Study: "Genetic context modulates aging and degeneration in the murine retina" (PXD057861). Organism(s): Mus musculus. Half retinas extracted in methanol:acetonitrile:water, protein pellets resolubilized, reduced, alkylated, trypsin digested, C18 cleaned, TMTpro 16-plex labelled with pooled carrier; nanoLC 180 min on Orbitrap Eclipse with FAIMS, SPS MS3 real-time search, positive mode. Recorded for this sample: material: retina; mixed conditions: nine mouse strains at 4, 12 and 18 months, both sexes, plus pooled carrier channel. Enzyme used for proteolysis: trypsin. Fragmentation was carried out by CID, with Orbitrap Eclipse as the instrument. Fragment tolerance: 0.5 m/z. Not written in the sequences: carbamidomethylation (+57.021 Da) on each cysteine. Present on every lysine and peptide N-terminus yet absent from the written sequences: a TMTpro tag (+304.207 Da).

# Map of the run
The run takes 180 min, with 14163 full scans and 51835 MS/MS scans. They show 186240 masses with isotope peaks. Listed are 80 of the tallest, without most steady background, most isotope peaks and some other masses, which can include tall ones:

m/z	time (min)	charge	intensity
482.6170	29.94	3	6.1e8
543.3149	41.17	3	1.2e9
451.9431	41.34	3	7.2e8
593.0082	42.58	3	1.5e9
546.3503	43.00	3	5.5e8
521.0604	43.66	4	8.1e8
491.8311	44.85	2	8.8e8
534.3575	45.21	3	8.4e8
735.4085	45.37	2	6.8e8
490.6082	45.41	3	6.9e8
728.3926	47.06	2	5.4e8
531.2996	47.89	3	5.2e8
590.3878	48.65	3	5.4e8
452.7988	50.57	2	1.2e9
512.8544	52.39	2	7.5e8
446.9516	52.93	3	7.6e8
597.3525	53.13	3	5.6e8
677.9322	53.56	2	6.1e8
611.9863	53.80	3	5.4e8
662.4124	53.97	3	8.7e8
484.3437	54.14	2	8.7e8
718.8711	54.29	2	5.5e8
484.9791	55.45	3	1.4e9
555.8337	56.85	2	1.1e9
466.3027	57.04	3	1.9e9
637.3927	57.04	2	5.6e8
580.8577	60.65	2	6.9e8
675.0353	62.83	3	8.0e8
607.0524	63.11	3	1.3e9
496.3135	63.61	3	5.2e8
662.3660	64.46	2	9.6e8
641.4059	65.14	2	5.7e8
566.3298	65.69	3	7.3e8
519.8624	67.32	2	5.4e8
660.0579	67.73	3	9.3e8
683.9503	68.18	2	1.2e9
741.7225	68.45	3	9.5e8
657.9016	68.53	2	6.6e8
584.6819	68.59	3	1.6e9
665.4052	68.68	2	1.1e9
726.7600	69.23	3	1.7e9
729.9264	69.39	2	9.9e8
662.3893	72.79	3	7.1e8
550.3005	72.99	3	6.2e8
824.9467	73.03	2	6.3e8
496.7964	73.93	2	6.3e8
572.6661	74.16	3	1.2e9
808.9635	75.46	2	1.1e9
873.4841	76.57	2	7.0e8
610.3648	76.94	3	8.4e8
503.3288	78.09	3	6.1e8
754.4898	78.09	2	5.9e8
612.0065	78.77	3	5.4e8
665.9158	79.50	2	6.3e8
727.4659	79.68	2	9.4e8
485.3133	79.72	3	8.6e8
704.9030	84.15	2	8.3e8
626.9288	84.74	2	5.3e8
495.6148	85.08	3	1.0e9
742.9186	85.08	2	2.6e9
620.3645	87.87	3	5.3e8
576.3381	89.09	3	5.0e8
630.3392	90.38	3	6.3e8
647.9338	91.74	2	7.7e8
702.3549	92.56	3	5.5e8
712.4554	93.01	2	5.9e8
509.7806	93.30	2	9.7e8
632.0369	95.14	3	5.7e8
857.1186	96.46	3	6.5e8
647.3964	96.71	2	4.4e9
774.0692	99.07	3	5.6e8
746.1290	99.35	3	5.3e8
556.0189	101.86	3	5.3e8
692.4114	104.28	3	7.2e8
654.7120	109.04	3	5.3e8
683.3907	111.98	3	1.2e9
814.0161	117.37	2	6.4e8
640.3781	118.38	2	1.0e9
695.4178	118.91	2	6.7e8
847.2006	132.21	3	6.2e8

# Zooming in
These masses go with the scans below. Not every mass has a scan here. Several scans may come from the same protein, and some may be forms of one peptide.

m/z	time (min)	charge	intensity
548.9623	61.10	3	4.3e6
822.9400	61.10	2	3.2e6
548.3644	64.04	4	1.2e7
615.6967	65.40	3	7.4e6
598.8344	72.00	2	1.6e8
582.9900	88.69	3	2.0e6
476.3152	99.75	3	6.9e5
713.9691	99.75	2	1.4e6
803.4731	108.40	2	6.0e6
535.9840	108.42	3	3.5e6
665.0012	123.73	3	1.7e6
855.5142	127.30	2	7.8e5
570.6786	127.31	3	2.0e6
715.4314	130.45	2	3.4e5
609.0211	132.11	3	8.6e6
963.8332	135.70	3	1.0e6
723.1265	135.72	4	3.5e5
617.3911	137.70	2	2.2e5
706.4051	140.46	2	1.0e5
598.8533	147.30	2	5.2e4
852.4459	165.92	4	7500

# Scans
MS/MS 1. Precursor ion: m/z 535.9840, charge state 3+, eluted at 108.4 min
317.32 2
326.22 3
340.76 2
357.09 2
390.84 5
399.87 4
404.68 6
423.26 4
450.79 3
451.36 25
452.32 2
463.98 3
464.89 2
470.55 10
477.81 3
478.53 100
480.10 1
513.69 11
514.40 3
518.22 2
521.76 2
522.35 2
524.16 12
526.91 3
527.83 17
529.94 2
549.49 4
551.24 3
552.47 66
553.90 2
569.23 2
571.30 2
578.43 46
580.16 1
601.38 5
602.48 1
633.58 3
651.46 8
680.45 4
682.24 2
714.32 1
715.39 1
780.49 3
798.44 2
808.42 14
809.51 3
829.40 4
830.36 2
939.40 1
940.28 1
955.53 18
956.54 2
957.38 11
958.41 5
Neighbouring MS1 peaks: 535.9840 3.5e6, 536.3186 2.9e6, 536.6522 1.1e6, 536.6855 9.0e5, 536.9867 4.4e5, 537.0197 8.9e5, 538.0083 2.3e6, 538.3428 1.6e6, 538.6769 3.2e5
Fragment assignments:
326.22	y3^2
399.87	y4^2
451.36	y1
452.32	y1 isotope
463.98	y5^2
478.53	b5^2
527.83	b6^2
549.49	b2
552.47	y2
578.43	b7^2
651.46	y3
680.45	b3
808.42	b4
809.51	b4 isotope
955.53	b5
956.54	b5 isotope
Putative peptide: MLMQFVTK
Confidence: 0.99
Source protein: Dynamin-1 (Dnm1, P39053)

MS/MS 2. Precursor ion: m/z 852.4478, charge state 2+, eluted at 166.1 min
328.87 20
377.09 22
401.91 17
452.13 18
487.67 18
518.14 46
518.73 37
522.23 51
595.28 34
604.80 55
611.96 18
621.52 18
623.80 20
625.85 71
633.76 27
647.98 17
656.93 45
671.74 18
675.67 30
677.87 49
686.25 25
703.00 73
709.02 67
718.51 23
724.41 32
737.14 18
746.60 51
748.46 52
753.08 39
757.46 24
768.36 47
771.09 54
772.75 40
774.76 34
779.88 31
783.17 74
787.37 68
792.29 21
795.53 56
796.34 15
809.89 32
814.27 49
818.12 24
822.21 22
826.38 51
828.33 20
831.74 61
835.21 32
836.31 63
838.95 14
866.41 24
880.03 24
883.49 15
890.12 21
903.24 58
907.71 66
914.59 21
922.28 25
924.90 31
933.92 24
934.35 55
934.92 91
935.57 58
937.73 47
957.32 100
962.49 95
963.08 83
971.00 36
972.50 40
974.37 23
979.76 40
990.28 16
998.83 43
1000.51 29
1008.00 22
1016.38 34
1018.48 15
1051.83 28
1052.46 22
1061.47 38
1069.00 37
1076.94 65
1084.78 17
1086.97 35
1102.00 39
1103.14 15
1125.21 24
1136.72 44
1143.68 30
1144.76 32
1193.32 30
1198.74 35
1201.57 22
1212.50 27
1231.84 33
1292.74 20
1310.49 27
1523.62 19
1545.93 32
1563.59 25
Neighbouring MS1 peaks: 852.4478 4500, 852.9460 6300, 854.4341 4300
Fragment assignments: no ion series assigned
Putative peptide: not identified

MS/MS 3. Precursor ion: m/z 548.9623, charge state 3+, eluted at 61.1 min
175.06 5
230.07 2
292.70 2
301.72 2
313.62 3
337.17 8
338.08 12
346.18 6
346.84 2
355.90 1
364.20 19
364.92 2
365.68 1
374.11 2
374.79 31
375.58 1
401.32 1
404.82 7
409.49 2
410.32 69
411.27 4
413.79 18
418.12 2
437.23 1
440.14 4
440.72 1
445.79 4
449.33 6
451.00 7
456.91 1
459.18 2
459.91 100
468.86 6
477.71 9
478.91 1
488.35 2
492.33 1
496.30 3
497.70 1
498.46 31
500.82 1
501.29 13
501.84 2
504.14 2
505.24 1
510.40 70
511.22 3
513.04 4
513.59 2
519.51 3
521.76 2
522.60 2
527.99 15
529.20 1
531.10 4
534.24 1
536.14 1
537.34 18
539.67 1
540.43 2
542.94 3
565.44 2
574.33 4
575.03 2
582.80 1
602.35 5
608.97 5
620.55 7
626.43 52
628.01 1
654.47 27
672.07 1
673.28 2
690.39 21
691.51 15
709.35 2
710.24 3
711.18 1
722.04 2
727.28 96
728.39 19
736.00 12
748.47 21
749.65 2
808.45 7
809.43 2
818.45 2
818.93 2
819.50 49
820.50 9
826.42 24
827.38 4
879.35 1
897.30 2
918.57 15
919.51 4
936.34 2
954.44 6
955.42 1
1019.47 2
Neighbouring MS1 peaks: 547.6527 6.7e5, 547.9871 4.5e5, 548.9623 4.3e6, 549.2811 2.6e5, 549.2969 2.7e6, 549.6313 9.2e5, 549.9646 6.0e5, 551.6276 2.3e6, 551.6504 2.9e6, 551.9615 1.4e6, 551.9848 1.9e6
Fragment assignments:
175.06	y1
338.08	y2
364.20	y5^2
374.79	b5^2
410.32	b6^2
413.79	y6^2
449.33	y7^2
459.91	b7^2
477.71	y8^2
498.46	y3
501.29	b2-H2O or b8-H2O^2
510.40	b8^2
519.51	b2
574.33	b9^2
602.35	b3-H2O
620.55	b3
626.43	y4
654.47	b10^2
727.28	y5
728.39	y5 isotope
736.00	b11^2
748.47	b5
749.65	b5 isotope
819.50	b6
820.50	b6 isotope
826.42	y6
827.38	y6 isotope
918.57	b7
919.51	b7 isotope
954.44	y8
955.42	y8 isotope
Putative peptide: LTTAGAVTQCYR
Confidence: 0.99
Source protein: Large ribosomal subunit protein eL20 (Rpl18a, P62717)

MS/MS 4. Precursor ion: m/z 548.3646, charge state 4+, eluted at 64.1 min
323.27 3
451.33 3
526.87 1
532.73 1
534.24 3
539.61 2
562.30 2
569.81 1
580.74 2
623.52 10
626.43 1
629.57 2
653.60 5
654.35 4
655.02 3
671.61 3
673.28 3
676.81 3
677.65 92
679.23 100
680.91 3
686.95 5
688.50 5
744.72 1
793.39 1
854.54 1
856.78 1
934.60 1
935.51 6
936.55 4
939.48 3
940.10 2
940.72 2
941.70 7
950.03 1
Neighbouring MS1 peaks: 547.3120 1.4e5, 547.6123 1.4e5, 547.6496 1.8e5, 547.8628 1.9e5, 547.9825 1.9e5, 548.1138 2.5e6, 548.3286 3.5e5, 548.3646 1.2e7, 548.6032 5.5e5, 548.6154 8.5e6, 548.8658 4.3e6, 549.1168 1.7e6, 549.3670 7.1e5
Fragment assignments:
451.33	y1
654.35	b7^2
Putative peptide: TGEKVAIKK
Confidence: 0.90
Source protein: Mitogen-activated protein kinase 13 (Mapk13, Q9Z1B7)

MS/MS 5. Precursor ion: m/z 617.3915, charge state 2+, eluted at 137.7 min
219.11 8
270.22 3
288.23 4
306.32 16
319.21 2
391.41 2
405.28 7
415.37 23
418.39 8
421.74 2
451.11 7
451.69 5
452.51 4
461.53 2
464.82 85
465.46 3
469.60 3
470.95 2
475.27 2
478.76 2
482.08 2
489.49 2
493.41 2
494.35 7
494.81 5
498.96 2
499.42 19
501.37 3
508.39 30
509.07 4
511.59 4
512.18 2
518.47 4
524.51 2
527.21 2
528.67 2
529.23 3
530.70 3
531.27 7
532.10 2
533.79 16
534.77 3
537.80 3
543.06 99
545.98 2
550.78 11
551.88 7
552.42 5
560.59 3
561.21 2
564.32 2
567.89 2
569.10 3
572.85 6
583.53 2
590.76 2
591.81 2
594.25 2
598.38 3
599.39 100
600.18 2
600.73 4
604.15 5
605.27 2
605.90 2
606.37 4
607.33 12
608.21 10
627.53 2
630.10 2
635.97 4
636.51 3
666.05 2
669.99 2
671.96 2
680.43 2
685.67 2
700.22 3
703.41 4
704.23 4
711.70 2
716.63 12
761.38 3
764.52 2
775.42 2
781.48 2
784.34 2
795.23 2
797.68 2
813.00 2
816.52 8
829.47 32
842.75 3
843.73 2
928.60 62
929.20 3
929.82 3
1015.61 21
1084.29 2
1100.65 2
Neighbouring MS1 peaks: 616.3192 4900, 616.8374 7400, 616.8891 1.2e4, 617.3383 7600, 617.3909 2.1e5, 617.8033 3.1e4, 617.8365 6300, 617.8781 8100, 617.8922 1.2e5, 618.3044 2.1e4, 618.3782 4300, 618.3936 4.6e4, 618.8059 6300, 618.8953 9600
Fragment assignments:
219.11	y2
288.23	y3-H2O
306.32	y3
405.28	y4
418.39	b1
518.47	y5
531.27	b2
532.10	b2 isotope
703.41	y7
716.63	b4
816.52	y8
829.47	b5
928.60	b6
1015.61	b7
Putative peptide: LIGQIVSSI
Confidence: 0.99
Source protein: Tubulin alpha-1A chain (Tuba1a, P68369) (or a close relative)

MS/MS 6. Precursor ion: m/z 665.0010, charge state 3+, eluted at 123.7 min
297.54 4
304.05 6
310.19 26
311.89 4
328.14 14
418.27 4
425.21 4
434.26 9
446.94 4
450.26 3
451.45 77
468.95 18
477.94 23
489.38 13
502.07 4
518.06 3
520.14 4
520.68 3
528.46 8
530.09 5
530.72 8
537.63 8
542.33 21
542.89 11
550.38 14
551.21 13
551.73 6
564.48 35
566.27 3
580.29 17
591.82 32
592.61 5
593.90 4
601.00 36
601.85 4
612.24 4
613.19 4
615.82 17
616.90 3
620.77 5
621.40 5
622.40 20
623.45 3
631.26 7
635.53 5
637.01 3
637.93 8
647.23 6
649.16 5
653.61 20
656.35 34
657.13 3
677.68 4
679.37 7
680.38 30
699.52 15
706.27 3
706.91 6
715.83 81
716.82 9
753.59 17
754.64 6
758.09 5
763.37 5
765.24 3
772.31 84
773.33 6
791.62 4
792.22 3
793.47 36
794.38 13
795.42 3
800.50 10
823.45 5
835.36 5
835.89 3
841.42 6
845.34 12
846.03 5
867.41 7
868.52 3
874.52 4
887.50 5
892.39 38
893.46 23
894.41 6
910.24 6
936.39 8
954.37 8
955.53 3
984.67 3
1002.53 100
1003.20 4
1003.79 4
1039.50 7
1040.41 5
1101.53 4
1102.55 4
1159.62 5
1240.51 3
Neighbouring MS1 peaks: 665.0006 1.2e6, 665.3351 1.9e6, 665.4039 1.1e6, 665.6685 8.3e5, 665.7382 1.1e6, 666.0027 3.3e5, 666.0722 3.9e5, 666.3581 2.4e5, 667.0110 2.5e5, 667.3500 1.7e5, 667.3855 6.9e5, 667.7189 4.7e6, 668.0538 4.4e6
Fragment assignments:
434.26	y3-NH3 or b5^2
446.94	y7^2
451.45	y3
477.94	b6^2
542.33	b7-H2O^2
564.48	y4
591.82	b8-H2O^2
601.00	b8^2
622.40	b3
623.45	b3 isotope
679.37	y5
715.83	b10^2
753.59	b4
754.64	b4 isotope
772.31	b11^2
793.47	y6
794.38	y6 isotope
845.34	b12^2
867.41	b5
868.52	b5 isotope
892.39	y7
893.46	y7 isotope
954.37	b6
955.53	b6 isotope
1039.50	y8
1040.41	y8 isotope
1101.53	b7
1102.55	b7 isotope
Putative peptide: M(ox)GIMNSFVNDIFER
Confidence: 0.95
Source protein: Histone H2B type 1-C/E/G (H2bc4, Q6ZWY9) (or a close relative)

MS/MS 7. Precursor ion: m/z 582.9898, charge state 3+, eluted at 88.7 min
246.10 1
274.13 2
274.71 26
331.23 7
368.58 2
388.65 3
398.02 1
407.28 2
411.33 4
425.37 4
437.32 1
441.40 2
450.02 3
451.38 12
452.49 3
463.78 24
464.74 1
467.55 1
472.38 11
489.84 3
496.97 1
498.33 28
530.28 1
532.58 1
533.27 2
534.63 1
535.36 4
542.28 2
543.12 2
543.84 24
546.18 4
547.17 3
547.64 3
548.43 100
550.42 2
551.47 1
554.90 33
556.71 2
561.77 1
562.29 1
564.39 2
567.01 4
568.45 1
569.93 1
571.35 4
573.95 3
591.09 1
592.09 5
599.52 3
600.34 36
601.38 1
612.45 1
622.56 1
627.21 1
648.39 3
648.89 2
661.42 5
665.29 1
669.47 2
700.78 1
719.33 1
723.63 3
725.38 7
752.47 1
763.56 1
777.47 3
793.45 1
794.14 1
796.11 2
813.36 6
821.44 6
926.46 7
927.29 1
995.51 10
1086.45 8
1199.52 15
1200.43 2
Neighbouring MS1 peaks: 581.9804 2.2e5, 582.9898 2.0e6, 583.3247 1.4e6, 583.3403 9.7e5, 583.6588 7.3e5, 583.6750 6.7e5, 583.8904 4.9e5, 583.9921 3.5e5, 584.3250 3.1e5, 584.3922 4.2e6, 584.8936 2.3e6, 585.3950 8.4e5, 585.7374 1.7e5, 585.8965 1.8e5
Fragment assignments:
274.71	y2^2
331.23	y3^2
411.33	y4^2
451.38	y1
452.49	y1 isotope
463.78	b5^2
543.84	b6^2
548.43	y2
600.34	b7^2
648.39	y8^2
661.42	y3
813.36	b4
821.44	y4
926.46	b5
927.29	b5 isotope
1086.45	b6
1199.52	b7
1200.43	b7 isotope
Putative peptide: FCSNLCLPK
Confidence: 0.99
Source protein: Transcription initiation factor IIB (Gtf2b, P62915)

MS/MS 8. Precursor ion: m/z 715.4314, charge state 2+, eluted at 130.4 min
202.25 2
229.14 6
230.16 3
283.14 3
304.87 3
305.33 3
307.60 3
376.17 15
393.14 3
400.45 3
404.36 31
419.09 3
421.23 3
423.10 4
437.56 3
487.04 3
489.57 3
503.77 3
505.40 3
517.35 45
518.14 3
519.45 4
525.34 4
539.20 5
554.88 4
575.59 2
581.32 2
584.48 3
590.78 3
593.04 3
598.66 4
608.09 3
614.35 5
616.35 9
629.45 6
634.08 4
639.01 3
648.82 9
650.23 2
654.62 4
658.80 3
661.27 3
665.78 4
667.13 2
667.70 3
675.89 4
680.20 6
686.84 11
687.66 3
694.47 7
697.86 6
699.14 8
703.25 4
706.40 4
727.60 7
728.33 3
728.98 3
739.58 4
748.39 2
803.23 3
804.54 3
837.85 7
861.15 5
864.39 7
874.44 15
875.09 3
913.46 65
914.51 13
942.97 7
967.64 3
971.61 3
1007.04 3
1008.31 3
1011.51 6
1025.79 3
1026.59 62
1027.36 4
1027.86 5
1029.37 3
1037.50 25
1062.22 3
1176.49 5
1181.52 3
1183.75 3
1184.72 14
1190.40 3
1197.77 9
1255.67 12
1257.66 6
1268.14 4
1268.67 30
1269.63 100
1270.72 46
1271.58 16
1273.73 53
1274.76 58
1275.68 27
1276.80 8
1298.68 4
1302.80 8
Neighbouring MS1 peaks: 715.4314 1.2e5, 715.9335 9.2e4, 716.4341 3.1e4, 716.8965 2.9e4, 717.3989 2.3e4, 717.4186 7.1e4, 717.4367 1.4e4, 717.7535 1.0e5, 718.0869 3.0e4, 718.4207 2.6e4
Fragment assignments:
229.14	y2-NH3
376.17	y3-NH3 or a1
393.14	y3
404.36	b1
517.35	b2
539.20	y4-NH3
614.35	b3
703.25	y5
727.60	b4
874.44	b5
913.46	y7
914.51	y7 isotope
1026.59	y8
1037.50	b6
1184.72	b7
1255.67	b8
Putative peptide: VLPIFYFAR
Confidence: 0.99
Source protein: Ubiquitin carboxyl-terminal hydrolase 19 (Usp19, Q3UJD6)

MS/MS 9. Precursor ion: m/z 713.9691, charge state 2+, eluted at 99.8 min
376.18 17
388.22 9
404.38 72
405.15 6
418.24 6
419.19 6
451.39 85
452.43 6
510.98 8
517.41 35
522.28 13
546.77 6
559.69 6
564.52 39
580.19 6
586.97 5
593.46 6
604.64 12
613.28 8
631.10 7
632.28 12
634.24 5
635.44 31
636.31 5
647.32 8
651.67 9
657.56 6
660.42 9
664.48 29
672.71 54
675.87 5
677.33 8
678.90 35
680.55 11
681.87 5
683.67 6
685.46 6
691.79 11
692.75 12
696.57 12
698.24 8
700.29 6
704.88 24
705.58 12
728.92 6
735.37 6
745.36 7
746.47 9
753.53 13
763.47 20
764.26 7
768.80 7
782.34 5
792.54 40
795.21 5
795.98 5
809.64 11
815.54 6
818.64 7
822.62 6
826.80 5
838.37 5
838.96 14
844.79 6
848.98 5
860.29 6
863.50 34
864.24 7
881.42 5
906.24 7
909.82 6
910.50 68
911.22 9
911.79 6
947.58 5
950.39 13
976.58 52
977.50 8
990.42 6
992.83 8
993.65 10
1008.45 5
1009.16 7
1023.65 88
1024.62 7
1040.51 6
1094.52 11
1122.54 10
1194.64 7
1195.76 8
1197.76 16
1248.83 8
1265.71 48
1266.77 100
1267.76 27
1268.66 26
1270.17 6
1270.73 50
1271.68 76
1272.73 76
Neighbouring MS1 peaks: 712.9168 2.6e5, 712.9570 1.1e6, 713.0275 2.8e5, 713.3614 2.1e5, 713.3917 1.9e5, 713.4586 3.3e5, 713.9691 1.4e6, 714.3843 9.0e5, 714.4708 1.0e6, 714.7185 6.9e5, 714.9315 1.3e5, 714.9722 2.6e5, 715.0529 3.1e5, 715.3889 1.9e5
Fragment assignments:
376.18	a1
404.38	b1
451.39	y1
452.43	y1 isotope
517.41	b2
564.52	y2
635.44	y3
636.31	y3 isotope
664.48	b3
704.88	precursor-H2O^2
746.47	y4-NH3
763.47	y4
792.54	b4
863.50	b5
910.50	y5
976.58	b6
977.50	b6 isotope
1023.65	y6
1024.62	y6 isotope
Putative peptide: VIFQALK
Confidence: 0.99
Source protein: 1-phosphatidylinositol 4,5-bisphosphate phosphodiesterase (Plcb4, Q91UZ1)

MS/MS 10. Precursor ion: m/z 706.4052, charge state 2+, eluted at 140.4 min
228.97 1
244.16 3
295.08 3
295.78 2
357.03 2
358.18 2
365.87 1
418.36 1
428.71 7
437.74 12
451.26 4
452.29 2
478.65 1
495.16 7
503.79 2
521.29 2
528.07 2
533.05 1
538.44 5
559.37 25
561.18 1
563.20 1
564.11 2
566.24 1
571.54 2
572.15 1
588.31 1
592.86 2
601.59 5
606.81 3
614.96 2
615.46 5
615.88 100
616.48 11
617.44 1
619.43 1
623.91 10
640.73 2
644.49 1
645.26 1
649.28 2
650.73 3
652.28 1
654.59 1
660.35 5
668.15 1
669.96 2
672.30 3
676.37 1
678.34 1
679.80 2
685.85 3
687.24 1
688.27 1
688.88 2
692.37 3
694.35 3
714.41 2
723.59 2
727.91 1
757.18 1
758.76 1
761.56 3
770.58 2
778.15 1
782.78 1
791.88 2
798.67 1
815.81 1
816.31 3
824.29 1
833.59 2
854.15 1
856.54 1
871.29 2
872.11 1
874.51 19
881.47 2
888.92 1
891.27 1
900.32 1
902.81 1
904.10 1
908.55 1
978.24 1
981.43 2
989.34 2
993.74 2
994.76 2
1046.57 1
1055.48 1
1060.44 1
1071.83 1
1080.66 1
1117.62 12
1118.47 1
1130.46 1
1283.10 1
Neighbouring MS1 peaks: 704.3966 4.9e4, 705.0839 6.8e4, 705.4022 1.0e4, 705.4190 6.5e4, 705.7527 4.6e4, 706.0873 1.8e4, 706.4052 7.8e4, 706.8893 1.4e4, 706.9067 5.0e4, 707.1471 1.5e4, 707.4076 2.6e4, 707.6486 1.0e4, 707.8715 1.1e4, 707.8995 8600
Fragment assignments:
295.08	y2
660.35	b3
761.56	b4
874.51	b5
1117.62	b7
1118.47	b7 isotope
Putative peptide: LLETIDQLY
Confidence: 0.90
Source protein: Alpha-actinin-1 (Actn1, Q7TPR4)

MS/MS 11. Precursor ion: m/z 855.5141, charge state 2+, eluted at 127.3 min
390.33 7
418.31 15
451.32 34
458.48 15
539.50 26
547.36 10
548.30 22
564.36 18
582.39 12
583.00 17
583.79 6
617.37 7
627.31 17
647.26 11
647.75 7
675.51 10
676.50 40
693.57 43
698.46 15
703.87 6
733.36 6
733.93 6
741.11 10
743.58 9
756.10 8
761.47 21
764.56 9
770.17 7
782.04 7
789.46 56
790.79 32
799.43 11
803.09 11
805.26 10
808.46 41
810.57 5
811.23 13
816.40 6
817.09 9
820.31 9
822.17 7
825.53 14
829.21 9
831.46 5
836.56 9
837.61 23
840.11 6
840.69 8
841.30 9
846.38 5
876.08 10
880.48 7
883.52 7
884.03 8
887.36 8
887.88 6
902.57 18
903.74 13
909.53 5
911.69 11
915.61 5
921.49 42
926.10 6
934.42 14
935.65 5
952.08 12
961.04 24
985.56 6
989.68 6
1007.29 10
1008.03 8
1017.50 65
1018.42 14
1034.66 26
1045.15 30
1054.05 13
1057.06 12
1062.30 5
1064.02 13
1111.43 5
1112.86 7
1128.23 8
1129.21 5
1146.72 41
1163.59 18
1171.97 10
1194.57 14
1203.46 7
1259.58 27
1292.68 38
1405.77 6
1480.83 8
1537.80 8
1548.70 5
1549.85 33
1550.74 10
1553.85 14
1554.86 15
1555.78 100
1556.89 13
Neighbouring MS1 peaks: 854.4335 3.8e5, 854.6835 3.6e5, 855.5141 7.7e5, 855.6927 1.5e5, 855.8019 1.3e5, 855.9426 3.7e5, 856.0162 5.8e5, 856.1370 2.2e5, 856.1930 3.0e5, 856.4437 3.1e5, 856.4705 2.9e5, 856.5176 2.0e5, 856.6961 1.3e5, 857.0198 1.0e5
Fragment assignments:
390.33	a1
418.31	b1
451.32	y1
547.36	b2
564.36	y2
582.39	y7^2
676.50	b3
693.57	y3
761.47	a4
789.46	b4
808.46	y4
902.57	b5
903.74	b5 isotope
921.49	y5
1017.50	b6
1018.42	b6 isotope
1034.66	y6
1146.72	b7
1163.59	y7
1259.58	b8
1292.68	y8
Putative peptide: IEEIIDELK
Confidence: 0.99
Source protein: NADH dehydrogenase [ubiquinone] flavoprotein 2, mitochondrial (Ndufv2, Q9D6J6)

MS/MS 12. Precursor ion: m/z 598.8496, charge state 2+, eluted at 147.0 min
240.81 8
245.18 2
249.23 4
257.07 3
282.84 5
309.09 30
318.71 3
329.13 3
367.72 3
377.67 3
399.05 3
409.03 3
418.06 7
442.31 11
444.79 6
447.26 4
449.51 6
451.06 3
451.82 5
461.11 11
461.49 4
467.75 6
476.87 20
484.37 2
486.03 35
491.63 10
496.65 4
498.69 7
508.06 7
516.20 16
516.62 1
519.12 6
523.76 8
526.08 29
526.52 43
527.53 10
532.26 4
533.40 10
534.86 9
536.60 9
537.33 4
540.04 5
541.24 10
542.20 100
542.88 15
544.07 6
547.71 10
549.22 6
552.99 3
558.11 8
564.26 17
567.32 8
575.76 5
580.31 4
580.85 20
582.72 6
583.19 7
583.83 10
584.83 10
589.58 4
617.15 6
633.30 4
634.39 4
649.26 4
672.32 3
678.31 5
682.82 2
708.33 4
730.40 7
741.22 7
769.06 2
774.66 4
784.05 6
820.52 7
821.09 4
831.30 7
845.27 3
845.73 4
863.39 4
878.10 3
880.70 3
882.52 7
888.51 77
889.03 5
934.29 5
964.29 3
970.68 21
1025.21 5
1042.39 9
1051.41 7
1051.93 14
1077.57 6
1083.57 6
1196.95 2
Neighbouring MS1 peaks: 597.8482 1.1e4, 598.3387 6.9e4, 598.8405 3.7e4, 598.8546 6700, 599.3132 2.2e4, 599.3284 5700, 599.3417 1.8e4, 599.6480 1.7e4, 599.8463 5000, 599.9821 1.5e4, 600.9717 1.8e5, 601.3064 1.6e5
Fragment assignments: no ion series assigned
Putative peptide: no peptide assigned

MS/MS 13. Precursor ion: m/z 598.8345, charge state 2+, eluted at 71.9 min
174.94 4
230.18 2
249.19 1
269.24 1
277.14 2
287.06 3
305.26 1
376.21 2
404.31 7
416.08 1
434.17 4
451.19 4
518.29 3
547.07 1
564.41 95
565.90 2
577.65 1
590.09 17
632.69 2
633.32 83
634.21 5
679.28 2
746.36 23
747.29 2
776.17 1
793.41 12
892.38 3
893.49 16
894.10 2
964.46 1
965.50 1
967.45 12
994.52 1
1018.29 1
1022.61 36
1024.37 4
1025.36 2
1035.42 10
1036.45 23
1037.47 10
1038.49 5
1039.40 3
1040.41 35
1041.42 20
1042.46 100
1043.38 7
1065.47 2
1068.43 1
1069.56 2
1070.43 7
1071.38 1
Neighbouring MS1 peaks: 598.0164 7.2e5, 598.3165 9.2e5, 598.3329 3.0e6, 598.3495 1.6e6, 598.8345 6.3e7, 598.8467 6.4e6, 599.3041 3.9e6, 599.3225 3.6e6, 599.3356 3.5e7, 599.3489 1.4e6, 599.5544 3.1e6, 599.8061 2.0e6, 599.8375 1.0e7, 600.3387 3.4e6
Against scan 6, this peptide measures about 796.33 Da lighter. The peaks in common include scan 6's y3, y4 and y6.
Fragment assignments:
174.94	y1
287.06	y2-NH3
376.21	a1
404.31	b1
434.17	y3-NH3
451.19	y3
518.29	b2
564.41	y4
590.09	precursor-H2O^2
633.32	b3
634.21	b3 isotope
746.36	b4
747.29	b4 isotope
793.41	y6
893.49	b5
1022.61	b6
Putative peptide: VNDIFER
Confidence: 0.99
Source protein: Histone H2B type 1-C/E/G (H2bc4, Q6ZWY9) (or a close relative)

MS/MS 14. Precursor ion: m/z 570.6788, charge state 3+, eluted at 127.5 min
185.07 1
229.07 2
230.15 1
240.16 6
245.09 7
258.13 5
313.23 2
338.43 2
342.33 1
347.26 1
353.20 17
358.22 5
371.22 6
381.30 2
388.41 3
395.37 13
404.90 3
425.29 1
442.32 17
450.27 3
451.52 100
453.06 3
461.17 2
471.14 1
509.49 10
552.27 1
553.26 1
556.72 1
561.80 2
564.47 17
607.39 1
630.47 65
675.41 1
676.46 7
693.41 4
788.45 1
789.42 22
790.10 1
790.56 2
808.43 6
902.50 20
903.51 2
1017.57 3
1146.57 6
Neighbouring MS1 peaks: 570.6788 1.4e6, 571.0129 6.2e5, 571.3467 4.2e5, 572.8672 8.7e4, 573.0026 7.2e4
Same neutral mass as scan 11, at another charge and at about the same time. Shared peaks include that scan's b4, b5, b6, b7, y2, y3 and y4.
Fragment assignments:
395.37	b4^2
404.90	y4^2
451.52	b5^2 or y1
509.49	b6^2
564.47	y2
630.47	b8^2
693.41	y3
789.42	b4
808.43	y4
902.50	b5
1017.57	b6
1146.57	b7
Putative peptide: IEEIIDELK
Confidence: 0.99
Source protein: NADH dehydrogenase [ubiquinone] flavoprotein 2, mitochondrial (Ndufv2, Q9D6J6)

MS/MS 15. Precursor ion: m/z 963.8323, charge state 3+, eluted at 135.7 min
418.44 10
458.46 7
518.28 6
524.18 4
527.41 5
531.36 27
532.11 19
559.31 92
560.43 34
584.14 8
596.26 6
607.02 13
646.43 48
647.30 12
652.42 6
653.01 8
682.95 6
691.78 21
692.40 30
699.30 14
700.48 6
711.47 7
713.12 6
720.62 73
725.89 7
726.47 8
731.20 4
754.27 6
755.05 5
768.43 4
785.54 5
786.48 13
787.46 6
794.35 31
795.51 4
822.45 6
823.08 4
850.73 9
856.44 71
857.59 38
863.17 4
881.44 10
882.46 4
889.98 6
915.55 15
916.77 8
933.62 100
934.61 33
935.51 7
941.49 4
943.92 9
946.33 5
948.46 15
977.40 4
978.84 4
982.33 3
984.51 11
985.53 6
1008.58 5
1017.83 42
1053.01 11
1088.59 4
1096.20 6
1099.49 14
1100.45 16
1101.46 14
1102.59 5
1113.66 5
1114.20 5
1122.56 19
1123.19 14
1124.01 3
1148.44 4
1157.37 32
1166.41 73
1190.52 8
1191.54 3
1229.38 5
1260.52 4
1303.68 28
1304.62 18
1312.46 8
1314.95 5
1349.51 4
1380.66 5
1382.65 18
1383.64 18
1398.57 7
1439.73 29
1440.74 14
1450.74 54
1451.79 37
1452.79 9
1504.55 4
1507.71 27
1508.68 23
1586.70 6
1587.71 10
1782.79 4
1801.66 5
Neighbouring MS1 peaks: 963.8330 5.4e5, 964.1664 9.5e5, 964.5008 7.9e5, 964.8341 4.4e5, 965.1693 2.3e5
Fragment assignments:
531.36	b2
559.31	y5
560.43	y5 isotope
646.43	y6
647.30	y6 isotope
691.78	y13^2
720.62	y14^2
768.43	b5-H2O
786.48	b5
787.46	b5 isotope
794.35	y15^2
822.45	b13-H2O^2
850.73	y16^2
856.44	y8
857.59	y8 isotope
915.55	b6-H2O
933.62	b6
934.61	b6 isotope
984.51	y9
985.53	y9 isotope
1008.58	b16-H2O^2
1017.83	b16^2
1096.20	y20^2
1099.49	y10
1113.66	b18-H2O^2
1122.56	b18^2 or y21-H2O^2
1157.37	b19-H2O^2
1166.41	b19^2
1190.52	b8
1191.54	b8 isotope
1303.68	b9
1304.62	b9 isotope
1382.65	y13
1383.64	y13 isotope
1439.73	y14
1440.74	y14 isotope
1450.74	b10
1451.79	b10 isotope
1507.71	b11
1508.68	b11 isotope
1586.70	y15
Putative peptide: LLPASFPCIFGPGEDQPLSPEASR
Confidence: 0.99
Source protein: 5-oxoprolinase (Oplah, Q8K010)

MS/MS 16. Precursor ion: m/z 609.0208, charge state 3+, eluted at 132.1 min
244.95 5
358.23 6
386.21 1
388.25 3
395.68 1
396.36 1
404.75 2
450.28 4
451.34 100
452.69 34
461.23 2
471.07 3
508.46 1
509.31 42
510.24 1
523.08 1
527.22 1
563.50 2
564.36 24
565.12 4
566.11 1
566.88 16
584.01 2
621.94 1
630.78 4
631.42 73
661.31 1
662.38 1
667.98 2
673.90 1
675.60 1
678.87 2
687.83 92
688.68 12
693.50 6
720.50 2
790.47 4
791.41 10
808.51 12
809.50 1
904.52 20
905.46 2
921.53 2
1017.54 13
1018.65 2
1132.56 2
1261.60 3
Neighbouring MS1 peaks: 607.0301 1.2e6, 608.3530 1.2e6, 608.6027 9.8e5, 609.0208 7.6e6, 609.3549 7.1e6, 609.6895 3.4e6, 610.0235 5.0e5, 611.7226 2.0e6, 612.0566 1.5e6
Compared with scan 14, the neutral mass is about 115.03 Da heavier. Shared peaks include that scan's y2, y3 and y4. Shifted by that mass, divided by the ion's charge: scan 14's b4 to 904.52 (b5 here), b4^2 to 452.69 (b5^2 here), b5 to 1017.54 (b6 here), b6^2 to 566.88 (b7^2 here), b7 to 1261.60 (b8 here).
Fragment assignments:
451.34	y1
452.69	b5^2
461.23	y5^2
509.31	b6^2
564.36	y2
566.88	b7^2
631.42	b8^2
662.38	b3
687.83	b9^2
693.50	y3
790.47	y4-H2O
791.41	b4
808.51	y4
809.50	y4 isotope
904.52	b5
905.46	b5 isotope
921.53	y5
1017.54	b6
1018.65	b6 isotope
1261.60	b8
Putative peptide: DIEEIIDELK
Confidence: 0.99
Source protein: NADH dehydrogenase [ubiquinone] flavoprotein 2, mitochondrial (Ndufv2, Q9D6J6)

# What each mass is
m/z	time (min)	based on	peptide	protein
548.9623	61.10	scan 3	LTTAGAVTQCYR	Rpl18a
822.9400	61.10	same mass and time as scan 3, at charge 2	LTTAGAVTQCYR	Rpl18a
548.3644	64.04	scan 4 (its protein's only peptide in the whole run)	TGEKVAIKK	Mapk13 (rests on one peptide)
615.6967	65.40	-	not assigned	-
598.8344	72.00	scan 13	VNDIFER	H2bc4 (or a close relative)
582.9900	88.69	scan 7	FCSNLCLPK	Gtf2b
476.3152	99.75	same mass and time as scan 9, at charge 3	VIFQALK	Plcb4
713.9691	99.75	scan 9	VIFQALK	Plcb4
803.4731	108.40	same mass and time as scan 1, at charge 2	MLMQFVTK	Dnm1
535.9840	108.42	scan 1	MLMQFVTK	Dnm1
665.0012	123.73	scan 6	M(ox)GIMNSFVNDIFER	H2bc4 (or a close relative)
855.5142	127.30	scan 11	IEEIIDELK	Ndufv2
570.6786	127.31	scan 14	IEEIIDELK	Ndufv2
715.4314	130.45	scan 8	VLPIFYFAR	Usp19
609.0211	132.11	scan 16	DIEEIIDELK	Ndufv2
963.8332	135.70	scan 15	LLPASFPCIFGPGEDQPLSPEASR	Oplah
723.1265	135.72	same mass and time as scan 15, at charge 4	LLPASFPCIFGPGEDQPLSPEASR	Oplah
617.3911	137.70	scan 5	LIGQIVSSI	Tuba1a (or a close relative)
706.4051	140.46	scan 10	LLETIDQLY	Actn1
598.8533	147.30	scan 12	not assigned	-
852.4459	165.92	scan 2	not assigned	-

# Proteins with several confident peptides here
- Scans 6 and 13: 2 peptides of Histone H2B type 1-C/E/G (H2bc4, Q6ZWY9). These scans cover residues 60-73 of its 126 residues. Each could also come from a close relative.
- Scans 11, 14 and 16: 2 peptides of NADH dehydrogenase [ubiquinone] flavoprotein 2, mitochondrial (Ndufv2, Q9D6J6). These scans cover residues 199-208 of its 248 residues.